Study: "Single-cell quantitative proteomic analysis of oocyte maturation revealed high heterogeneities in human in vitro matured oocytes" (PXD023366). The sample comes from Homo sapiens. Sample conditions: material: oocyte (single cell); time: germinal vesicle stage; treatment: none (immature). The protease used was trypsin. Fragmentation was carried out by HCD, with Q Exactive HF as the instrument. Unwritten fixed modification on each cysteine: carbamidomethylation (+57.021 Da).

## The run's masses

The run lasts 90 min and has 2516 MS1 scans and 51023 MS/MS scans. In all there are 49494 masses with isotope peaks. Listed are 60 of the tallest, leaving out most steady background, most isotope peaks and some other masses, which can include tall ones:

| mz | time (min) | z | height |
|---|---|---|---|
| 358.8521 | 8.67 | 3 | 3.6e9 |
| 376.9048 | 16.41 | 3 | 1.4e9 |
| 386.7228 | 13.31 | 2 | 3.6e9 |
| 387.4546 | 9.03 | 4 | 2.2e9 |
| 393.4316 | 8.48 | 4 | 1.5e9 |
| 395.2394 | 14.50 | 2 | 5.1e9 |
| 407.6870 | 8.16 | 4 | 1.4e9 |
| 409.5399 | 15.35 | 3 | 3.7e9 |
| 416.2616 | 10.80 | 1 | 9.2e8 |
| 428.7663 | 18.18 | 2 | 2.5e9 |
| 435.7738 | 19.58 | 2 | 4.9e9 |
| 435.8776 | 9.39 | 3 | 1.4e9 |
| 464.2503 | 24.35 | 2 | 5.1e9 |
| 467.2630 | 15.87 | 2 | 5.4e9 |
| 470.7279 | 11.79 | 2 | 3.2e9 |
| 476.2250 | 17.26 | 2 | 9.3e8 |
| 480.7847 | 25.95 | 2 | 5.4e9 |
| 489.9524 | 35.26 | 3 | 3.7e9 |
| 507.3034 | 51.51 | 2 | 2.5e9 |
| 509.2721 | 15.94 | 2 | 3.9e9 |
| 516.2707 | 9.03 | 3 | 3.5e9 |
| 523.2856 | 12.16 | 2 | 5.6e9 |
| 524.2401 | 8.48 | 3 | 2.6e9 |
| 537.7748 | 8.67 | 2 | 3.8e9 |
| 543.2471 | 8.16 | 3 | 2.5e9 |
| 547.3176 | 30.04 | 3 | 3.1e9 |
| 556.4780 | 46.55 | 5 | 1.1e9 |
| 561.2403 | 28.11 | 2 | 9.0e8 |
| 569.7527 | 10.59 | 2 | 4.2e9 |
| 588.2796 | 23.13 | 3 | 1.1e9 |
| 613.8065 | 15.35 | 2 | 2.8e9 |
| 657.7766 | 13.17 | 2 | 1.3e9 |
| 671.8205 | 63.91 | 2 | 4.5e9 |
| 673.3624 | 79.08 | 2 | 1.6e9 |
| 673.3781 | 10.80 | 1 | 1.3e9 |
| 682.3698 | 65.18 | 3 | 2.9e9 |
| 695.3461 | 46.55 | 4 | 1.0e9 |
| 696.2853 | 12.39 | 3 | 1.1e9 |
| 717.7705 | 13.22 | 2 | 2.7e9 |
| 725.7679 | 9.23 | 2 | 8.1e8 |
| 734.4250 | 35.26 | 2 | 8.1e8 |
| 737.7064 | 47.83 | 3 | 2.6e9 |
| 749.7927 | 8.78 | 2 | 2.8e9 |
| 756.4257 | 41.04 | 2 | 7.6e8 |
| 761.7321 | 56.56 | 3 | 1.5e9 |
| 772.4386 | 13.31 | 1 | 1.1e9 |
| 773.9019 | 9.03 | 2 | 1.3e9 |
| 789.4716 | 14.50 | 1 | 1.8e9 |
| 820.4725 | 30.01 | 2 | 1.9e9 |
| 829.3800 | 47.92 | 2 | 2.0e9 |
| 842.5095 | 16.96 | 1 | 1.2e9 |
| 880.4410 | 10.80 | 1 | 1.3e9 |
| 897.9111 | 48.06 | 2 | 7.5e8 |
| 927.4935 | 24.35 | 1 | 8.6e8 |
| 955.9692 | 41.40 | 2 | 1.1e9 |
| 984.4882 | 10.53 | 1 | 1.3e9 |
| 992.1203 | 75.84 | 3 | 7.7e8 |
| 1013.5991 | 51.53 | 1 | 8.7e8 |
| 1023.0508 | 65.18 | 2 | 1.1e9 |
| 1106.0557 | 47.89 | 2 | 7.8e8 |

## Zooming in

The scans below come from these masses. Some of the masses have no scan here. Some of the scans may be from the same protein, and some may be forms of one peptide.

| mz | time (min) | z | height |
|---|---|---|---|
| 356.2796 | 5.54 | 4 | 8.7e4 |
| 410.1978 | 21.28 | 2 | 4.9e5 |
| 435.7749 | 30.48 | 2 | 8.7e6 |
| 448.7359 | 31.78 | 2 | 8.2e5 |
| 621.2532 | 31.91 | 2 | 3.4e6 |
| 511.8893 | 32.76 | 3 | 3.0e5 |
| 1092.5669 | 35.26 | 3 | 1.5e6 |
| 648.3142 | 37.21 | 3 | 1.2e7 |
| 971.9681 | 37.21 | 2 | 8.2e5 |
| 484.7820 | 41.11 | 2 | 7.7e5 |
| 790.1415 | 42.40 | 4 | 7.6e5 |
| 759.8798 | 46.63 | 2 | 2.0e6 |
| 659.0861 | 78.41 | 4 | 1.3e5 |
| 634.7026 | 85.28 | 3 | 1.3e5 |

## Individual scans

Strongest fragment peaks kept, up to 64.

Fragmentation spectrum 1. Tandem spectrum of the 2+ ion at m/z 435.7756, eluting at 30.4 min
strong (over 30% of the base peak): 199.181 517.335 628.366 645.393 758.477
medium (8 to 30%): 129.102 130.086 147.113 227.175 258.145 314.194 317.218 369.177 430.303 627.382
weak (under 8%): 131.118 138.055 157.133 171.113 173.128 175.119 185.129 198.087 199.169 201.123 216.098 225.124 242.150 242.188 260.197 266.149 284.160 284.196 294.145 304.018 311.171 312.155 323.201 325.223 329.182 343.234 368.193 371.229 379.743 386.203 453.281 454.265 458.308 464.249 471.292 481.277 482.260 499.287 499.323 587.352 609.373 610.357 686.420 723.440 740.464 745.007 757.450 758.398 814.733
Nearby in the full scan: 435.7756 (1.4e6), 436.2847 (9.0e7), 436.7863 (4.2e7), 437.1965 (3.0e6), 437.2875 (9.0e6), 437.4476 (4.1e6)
Marked peaks:
| m/z | ion |
|---|---|
| 147.113 | y1 +K |
| 242.188 | b2 +KL |
| 371.229 | b3 +E |
| 499.287 | b4 +Q |
| 627.382 | b5 +K |
| 314.194 | b5^2 |
| 129.102 | y1-H2O |
| 130.086 | y1-NH3 |
| 242.150 | y4-NH3^2 |
| 481.277 | b4-H2O |
| 482.260 | b4-NH3 |
| 609.373 | b5-H2O |
| 610.357 | b5-NH3 |
| 343.234 | a3 |
| 471.292 | a4 |
Proposed sequence: KLEQKPK
Chance of being right: 0.90
Another precursor seems to contribute: LLQSLGLK, 2+, precursor 436.28. Ions: b2 227.175, y2 260.197, y3 317.218, y4 430.303, y5 517.335, y6 645.393, y7 758.477

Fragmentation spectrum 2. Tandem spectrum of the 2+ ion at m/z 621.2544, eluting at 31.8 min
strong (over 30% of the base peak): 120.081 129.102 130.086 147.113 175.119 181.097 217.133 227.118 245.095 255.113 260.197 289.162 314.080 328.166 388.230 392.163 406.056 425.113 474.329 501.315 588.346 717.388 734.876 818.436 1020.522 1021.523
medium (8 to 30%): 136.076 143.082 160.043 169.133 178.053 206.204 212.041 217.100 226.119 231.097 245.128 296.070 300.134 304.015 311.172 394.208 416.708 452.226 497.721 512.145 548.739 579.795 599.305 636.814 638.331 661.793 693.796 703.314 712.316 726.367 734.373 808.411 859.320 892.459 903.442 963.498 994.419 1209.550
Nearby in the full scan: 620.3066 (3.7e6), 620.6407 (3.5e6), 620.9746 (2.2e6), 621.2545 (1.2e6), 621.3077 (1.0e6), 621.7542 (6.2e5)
Marked peaks: no assignments
Proposed sequence: unassigned
A peptide near this m/z would explain some peaks: M[+15.9949]PFPVNHGASSEDTLLK, 3+, precursor 620.31. Ions: y1 147.113, b2 245.095, y2 260.197, b3 392.163, y4 474.329, y8 892.459, y9 963.498, y10 1020.522

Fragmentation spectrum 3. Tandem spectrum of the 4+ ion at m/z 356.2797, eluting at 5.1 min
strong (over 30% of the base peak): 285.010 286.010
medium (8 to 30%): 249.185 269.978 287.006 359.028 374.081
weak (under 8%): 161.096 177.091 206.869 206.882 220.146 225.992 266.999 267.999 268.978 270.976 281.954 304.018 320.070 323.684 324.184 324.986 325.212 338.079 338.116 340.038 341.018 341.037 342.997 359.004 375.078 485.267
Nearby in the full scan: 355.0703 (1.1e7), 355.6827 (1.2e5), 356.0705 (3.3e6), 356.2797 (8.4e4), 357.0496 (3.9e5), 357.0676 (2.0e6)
Marked peaks: no assignments
Proposed sequence: no confident match

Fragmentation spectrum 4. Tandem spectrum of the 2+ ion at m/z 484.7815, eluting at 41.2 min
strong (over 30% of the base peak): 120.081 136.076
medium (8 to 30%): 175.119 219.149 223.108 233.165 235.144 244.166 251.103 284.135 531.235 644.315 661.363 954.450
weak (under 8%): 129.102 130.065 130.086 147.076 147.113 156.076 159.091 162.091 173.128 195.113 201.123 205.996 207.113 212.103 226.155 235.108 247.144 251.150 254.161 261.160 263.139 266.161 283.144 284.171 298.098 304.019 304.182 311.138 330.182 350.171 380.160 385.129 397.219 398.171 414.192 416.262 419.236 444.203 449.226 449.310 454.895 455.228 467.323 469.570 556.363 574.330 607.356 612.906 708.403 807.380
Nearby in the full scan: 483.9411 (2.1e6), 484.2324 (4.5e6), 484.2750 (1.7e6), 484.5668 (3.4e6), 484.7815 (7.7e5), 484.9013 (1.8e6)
Marked peaks:
| m/z | ion |
|---|---|
| 147.076 | y1 +Q |
| 284.135 | y2 +H |
| 397.219 | y3 +L |
| 607.356 | y5 +PL |
| 304.182 | y5^2 |
| 708.403 | y6 +T |
| 261.160 | b2 +IF |
| 247.144 | y4-NH3^2 |
| 419.236 | y7-H2O^2 |
| 233.165 | a2 |
| 120.081 | imm F |
Proposed sequence: IFTPLLHQ
Chance of being right: 0.55

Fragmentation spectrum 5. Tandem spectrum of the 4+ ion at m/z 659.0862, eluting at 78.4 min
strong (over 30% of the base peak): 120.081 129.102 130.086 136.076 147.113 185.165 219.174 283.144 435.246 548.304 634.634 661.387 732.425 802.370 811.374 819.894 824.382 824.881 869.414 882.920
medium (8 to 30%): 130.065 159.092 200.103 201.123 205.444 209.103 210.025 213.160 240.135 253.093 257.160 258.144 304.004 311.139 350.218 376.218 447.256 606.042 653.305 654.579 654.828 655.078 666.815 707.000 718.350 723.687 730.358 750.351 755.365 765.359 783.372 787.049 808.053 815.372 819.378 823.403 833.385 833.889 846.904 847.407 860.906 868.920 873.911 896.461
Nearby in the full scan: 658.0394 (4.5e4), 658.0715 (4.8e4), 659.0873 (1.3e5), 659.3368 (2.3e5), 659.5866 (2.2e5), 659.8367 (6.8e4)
Marked peaks:
| m/z | ion |
|---|---|
| 147.113 | y1 +K |
| 376.218 | y3 +TQ |
| 447.256 | y4 +A |
| 548.304 | y5 +T |
| 661.387 | y6 +I |
| 732.425 | y7 +A |
| 435.246 | y8^2 +H |
| 819.894 | y15^2 |
| 723.687 | y20^3 |
| 606.042 | y22^4 +HD |
| 213.160 | b2 +VI |
| 350.218 | b3 +H |
| 783.372 | b7 |
| 896.461 | b8 +I |
| 666.815 | b12^2 |
| 833.385 | b15^2 +MTT |
| 882.920 | b16^2 +V |
| 634.634 | b17^3 +H |
| 787.049 | b22^3 |
| 129.102 | y1-H2O |
| 130.086 | y1-NH3 |
| 257.160 | y2-H2O |
| 258.144 | y2-NH3 |
| 765.359 | b7-H2O |
| 824.382 | b15-H2O^2 |
| 824.881 | b15-NH3^2 |
| 873.911 | b16-H2O^2 |
| 185.165 | a2 |
| 654.579 | precursor-H2O^4 |
| 654.828 | precursor-NH3^4 |
| 201.123 | TV internal |
| 209.103 | HA internal |
| 253.093 | HD internal |
| 120.081 | imm F |
| 655.078 | precursor-NH3^4 iso1 |
| 833.889 | b15^2 iso1 |
Proposed sequence: VIHDNFGIVEGLMTTVHAITATQK plus a potassium ion in place of a proton (+37.956 Da), site not determined
Chance of being right: 0.90

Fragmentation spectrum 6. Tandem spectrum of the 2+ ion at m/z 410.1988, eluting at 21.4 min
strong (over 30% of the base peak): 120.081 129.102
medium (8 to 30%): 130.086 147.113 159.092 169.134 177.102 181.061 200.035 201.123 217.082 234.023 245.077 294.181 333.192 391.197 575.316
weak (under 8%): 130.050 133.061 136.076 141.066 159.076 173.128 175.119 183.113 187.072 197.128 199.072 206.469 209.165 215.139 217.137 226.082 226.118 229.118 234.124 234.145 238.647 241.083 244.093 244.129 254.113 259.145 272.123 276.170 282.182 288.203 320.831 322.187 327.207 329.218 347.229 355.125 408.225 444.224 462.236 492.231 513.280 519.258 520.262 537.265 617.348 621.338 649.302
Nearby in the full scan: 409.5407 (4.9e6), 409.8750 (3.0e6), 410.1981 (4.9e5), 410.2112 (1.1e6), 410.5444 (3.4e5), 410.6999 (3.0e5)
Marked peaks:
| m/z | ion |
|---|---|
| 175.119 | y1 +R |
| 462.236 | y4 +SEA |
| 575.316 | y5 +L |
| 245.077 | b2 +DE |
| 444.224 | y4-H2O |
| 217.082 | a2 |
Proposed sequence: DELSEAR
Chance of being right: 0.45
Could also be: [+42.0106]-DSLAESR (prob. 0.15)

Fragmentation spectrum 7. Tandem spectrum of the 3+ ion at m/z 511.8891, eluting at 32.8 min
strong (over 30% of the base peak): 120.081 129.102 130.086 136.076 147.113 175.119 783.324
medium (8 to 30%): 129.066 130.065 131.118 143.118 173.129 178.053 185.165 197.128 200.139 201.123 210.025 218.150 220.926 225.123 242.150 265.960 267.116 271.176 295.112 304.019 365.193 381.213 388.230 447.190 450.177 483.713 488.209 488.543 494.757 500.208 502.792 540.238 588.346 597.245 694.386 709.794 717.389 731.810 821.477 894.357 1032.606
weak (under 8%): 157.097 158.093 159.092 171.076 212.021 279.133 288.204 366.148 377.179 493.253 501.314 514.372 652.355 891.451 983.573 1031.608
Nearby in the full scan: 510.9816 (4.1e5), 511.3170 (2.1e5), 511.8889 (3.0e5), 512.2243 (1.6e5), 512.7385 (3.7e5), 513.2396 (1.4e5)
Marked peaks:
| m/z | ion |
|---|---|
| 175.119 | y1 +R |
| 377.179 | y3 +SD |
| 540.238 | y4 +Y |
| 783.324 | y6 +NE |
| 731.810 | y13^2 |
| 488.209 | y13^3 |
| 129.066 | b2 +AG |
| 158.093 | a3 |
| 136.076 | imm Y |
| 488.543 | y13^3 iso1 |
Proposed sequence: AGGIETIANEYSDR, carrying a calcium ion in place of two protons (+37.947 Da) at an undetermined site
Chance of being right: 0.40

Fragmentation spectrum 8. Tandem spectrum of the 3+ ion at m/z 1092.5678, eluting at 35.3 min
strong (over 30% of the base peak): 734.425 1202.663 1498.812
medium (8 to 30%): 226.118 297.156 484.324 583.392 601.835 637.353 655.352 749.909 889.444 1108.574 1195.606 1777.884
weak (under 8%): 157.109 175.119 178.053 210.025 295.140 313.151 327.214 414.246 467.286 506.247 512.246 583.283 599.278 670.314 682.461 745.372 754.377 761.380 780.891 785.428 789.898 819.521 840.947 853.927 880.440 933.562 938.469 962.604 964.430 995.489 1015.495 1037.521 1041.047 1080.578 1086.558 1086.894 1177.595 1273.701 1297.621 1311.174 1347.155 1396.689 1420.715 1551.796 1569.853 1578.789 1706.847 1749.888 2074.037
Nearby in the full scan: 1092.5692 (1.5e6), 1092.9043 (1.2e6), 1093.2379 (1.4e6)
Marked peaks:
| m/z | ion |
|---|---|
| 175.119 | y1 +R |
| 484.324 | y4 +PVL |
| 583.392 | y5 +V |
| 682.461 | y6 +V |
| 819.521 | y7 +H |
| 933.562 | y8 +N |
| 467.286 | y8^2 |
| 1202.663 | y11 +PGD |
| 601.835 | y11^2 |
| 1273.701 | y12 +A |
| 637.353 | y12^2 |
| 1498.812 | y14 +PQ |
| 749.909 | y14^2 |
| 1569.853 | y15 +A |
| 785.428 | y15^2 |
| 1041.047 | y20^2 |
| 1311.174 | y26^2 |
| 327.214 | b3 +RVA |
| 414.246 | b4 +S |
| 655.352 | b7 +GPS |
| 938.469 | b10 +PGE |
| 995.489 | b11 +G |
| 1108.574 | b12 +I |
| 1195.606 | b13 +S |
| 1420.715 | b15 +PQ |
| 754.377 | b16^2 +S |
| 1578.789 | b17 +A |
| 789.898 | b17^2 |
| 1706.847 | b18 +Q |
| 853.927 | b18^2 |
| 1777.884 | b19 +A |
| 889.444 | b19^2 |
| 2074.037 | b22 +PQA |
| 1037.521 | b22^2 |
| 1297.621 | b27^2 |
| 1347.155 | b28^2 +V |
| 1396.689 | b29^2 +V |
| 157.109 | y1-H2O |
| 840.947 | y16-NH3^2 |
| 1551.796 | y32-NH3^2 |
| 1177.595 | b13-H2O |
| 745.372 | b16-H2O^2 |
| 780.891 | b17-H2O^2 |
| 880.440 | b19-H2O^2 |
| 1080.578 | a12 |
| 1749.888 | a19 |
| 1086.558 | precursor-H2O^3 |
| 1086.894 | precursor-NH3^3 |
| 226.118 | PQ internal |
| 295.140 | SPQ-H2O internal |
| 297.156 | QAP internal |
| 313.151 | SPQ internal |
| 512.246 | PQSAQ internal |
| 583.283 | PQSAQA internal |
Proposed sequence: RVASGPSPGEGISPQSAQAPQAPGDNHVVPVLR
Chance of being right: 0.99

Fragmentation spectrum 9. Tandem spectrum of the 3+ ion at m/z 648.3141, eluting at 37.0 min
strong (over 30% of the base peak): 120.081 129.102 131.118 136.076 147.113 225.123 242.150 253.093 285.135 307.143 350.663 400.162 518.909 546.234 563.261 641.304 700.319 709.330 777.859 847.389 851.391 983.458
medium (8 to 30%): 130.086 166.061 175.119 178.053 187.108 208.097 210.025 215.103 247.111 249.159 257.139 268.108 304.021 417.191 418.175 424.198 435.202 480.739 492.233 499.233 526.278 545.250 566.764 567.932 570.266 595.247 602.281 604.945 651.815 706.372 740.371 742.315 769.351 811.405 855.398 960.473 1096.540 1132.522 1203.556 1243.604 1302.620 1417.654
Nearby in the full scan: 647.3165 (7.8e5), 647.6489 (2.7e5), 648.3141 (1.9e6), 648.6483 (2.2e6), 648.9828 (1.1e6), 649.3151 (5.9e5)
Marked peaks:
| m/z | ion |
|---|---|
| 147.113 | y1 +K |
| 307.143 | y2 +C |
| 435.202 | y3 +Q |
| 563.261 | y4 +Q |
| 700.319 | y5 +H |
| 350.663 | y5^2 |
| 847.389 | y6 +F |
| 424.198 | y6^2 |
| 960.473 | y7 +I |
| 480.739 | y7^2 |
| 1132.522 | y9 +GD |
| 566.764 | y9^2 |
| 1203.556 | y10 +A |
| 602.281 | y10^2 |
| 1302.620 | y11 +V |
| 651.815 | y11^2 |
| 1417.654 | y12 +D |
| 709.330 | y12^2 |
| 777.859 | y13^2 +H |
| 518.909 | y13^3 |
| 851.391 | y14^2 +F |
| 567.932 | y14^3 |
| 242.150 | b2 +LQ |
| 526.278 | b4 +FH |
| 641.304 | b5 +D |
| 740.371 | b6 +V |
| 811.405 | b7 +A |
| 983.458 | b9 +GD |
| 492.233 | b9^2 |
| 1096.540 | b10 +I |
| 1243.604 | b11 +F |
| 129.102 | y1-H2O |
| 130.086 | y1-NH3 |
| 417.191 | y3-H2O |
| 418.175 | y3-NH3 |
| 545.250 | y4-H2O |
| 546.234 | y4-NH3 |
| 769.351 | y13-NH3^2 |
| 225.123 | b2-NH3 |
| 187.108 | DV-CO internal |
| 215.103 | DV internal |
| 253.093 | HD internal |
| 257.139 | FH-CO internal |
| 285.135 | FH internal |
| 400.162 | FHD internal |
| 499.233 | FHDV internal |
| 120.081 | imm F |
Proposed sequence: LQFHDVAGDIFHQQCK
Chance of being right: 0.99

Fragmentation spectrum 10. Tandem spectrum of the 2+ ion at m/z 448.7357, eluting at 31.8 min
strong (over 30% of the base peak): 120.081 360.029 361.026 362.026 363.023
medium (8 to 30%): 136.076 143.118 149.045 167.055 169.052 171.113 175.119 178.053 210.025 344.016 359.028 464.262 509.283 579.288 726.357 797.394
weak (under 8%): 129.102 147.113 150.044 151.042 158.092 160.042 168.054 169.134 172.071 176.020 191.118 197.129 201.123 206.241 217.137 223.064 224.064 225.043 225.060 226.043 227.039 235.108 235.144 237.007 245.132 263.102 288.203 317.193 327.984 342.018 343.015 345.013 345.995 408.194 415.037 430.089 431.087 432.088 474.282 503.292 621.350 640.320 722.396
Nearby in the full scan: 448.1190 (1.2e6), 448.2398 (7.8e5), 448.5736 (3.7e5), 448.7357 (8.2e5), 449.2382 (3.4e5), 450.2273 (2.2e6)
Marked peaks:
| m/z | ion |
|---|---|
| 175.119 | y1 +R |
| 317.193 | y3 +AA |
| 464.262 | y4 +F |
| 579.288 | y5 +D |
| 726.357 | y6 +F |
| 797.394 | y7 +A |
| 171.113 | b2 +VA |
| 158.092 | y1-NH3 |
| 143.118 | a2 |
| 120.081 | imm F |
Proposed sequence: VAFDFAAR
Chance of being right: 0.99

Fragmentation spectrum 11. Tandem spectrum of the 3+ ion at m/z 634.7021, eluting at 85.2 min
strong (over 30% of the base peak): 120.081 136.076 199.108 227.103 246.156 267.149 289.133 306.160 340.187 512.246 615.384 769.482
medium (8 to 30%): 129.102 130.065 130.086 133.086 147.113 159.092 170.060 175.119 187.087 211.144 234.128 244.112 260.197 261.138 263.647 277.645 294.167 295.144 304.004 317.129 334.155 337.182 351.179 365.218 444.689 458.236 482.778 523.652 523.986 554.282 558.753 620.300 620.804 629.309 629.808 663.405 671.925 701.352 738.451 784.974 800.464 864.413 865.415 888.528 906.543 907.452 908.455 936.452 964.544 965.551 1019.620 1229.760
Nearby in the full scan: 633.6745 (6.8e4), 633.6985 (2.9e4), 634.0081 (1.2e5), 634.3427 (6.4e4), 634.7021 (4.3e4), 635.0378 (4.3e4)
Marked peaks:
| m/z | ion |
|---|---|
| 147.113 | y1 +K |
| 260.197 | y2 +L |
| 769.482 | y7 |
| 906.543 | y8 +H |
| 1019.620 | y9 +L |
| 1229.760 | y11 +PL |
| 615.384 | y11^2 |
| 671.925 | y12^2 +L |
| 784.974 | y14^2 +PE |
| 523.652 | y14^3 |
| 334.155 | b2 +WF |
| 129.102 | y1-H2O |
| 130.086 | y1-NH3 |
| 888.528 | y8-H2O |
| 306.160 | a2 |
| 340.187 | PEL internal |
| 663.405 | PELPLL internal |
| 120.081 | imm F |
| 159.092 | imm W |
| 523.986 | y14^3 iso1 |
Proposed sequence: WFPELPLLHPEIGLLK
Chance of being right: 0.99

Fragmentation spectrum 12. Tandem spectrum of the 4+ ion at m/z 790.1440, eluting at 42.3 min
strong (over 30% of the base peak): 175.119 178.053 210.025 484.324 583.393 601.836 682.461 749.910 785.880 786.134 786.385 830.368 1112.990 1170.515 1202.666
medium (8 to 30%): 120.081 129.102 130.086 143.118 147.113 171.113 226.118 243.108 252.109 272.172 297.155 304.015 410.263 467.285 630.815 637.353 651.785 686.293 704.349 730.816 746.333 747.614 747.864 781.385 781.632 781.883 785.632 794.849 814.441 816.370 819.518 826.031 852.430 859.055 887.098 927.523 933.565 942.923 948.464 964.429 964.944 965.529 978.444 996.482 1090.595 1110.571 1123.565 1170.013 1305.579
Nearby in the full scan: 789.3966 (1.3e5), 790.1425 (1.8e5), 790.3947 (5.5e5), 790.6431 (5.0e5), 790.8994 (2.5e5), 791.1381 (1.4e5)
Marked peaks:
| m/z | ion |
|---|---|
| 175.119 | y1 +R |
| 484.324 | y4 +PVL |
| 583.393 | y5 +V |
| 682.461 | y6 +V |
| 819.518 | y7 +H |
| 410.263 | y7^2 |
| 933.565 | y8 +N |
| 467.285 | y8^2 |
| 1202.666 | y11 +PGD |
| 601.836 | y11^2 |
| 637.353 | y12^2 +A |
| 749.910 | y14^2 +PQ |
| 887.098 | y26^3 |
| 948.464 | y28^3 +PS |
| 996.482 | y30^3 +SG |
| 747.614 | y30^4 |
| 171.113 | b2 +VA |
| 297.155 | b4-H2O |
| 143.118 | a2 |
| 785.632 | precursor-H2O^4 |
| 785.880 | precursor-NH3^4 |
| 226.118 | PQ internal |
| 252.109 | NH internal |
| 747.864 | y30^4 iso1 |
| 786.134 | precursor-NH3^4 iso1 |
| 786.385 | precursor-NH3^4 iso2 |
Proposed sequence: VASGPSPGEGISPQSAQAPQAPGDNHVVPVLR and a potassium ion in place of a proton (+37.956 Da), position not fixed by the fragments
Chance of being right: 0.40

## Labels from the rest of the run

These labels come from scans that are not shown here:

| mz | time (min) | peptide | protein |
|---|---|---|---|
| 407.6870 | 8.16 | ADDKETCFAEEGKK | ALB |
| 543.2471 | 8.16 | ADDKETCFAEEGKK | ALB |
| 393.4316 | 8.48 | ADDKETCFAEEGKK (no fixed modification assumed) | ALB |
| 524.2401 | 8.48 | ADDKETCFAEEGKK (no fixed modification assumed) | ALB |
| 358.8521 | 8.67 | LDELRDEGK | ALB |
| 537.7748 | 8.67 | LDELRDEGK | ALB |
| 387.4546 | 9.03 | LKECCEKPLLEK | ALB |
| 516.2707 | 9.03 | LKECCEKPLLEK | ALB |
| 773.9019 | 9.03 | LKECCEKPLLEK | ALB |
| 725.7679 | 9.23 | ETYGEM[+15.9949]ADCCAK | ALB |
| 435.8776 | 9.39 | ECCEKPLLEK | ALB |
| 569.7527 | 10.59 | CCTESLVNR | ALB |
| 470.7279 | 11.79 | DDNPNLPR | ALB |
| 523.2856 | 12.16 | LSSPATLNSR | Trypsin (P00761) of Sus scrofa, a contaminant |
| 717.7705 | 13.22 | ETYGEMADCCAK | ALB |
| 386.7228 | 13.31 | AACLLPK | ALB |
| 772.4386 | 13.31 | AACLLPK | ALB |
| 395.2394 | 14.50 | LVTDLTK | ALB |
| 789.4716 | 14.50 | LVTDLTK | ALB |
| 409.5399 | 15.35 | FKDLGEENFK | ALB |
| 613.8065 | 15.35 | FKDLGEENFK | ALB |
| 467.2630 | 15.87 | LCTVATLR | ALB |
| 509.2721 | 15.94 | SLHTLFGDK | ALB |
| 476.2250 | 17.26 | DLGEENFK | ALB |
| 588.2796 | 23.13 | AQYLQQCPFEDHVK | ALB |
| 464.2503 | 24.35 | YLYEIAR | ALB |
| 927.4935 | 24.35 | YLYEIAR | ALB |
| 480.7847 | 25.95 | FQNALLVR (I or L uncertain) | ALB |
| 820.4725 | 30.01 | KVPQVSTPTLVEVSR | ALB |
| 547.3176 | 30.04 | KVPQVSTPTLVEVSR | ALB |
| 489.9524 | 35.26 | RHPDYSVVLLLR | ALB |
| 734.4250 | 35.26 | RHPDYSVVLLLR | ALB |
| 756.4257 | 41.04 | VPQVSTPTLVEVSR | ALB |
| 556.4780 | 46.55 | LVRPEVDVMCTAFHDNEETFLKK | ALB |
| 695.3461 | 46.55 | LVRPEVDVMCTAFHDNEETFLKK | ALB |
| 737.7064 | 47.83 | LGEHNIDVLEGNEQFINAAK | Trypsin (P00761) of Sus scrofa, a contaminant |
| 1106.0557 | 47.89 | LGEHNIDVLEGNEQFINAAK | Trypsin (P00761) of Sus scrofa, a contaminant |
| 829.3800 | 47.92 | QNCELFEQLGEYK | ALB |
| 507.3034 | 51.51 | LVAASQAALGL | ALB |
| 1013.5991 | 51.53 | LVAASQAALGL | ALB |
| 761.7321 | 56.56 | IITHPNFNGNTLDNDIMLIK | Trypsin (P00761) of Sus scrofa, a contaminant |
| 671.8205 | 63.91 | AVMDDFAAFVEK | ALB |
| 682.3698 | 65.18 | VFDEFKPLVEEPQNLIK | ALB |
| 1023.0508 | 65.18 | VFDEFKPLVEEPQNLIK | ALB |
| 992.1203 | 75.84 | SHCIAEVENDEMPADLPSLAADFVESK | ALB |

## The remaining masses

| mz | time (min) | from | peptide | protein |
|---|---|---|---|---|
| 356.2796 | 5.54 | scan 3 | not assigned | - |
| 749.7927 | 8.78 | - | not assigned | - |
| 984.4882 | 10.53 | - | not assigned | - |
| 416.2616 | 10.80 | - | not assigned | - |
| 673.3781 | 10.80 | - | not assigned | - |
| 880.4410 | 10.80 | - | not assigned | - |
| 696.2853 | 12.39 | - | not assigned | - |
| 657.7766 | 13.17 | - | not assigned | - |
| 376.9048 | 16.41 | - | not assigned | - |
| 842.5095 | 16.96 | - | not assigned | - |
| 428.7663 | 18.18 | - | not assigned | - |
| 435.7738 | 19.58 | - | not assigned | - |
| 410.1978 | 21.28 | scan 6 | DELSEAR (only a guess) | - |
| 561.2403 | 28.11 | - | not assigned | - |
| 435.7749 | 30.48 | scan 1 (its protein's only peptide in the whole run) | KLEQKPK | CACNA1S (rests on one peptide) |
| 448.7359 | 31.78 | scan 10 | VAFDFAAR | ACAD8 |
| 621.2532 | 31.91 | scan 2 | not assigned | - |
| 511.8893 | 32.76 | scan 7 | AGGIETIANEYSDR with a calcium ion in place of two protons (+37.947 Da); the site is not settled (only a guess) | HSPA4, if the peptide is right |
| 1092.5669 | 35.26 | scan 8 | RVASGPSPGEGISPQSAQAPQAPGDNHVVPVLR | MVP |
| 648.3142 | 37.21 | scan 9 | LQFHDVAGDIFHQQCK | G6PD |
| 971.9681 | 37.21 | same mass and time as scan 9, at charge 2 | LQFHDVAGDIFHQQCK | G6PD |
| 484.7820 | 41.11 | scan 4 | IFTPLLHQ (uncertain) | G6PD, if the peptide is right |
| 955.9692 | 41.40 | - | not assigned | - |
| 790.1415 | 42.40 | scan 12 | VASGPSPGEGISPQSAQAPQAPGDNHVVPVLR with a potassium ion in place of a proton (+37.956 Da); the site is not settled (only a guess) | MVP, if the peptide is right |
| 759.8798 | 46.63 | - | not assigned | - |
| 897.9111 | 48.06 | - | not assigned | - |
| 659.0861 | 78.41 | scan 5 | VIHDNFGIVEGLMTTVHAITATQK with a potassium ion in place of a proton (+37.956 Da) (unlocalised) | GAPDH |
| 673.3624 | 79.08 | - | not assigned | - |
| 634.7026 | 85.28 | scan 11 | WFPELPLLHPEIGLLK | STK31 |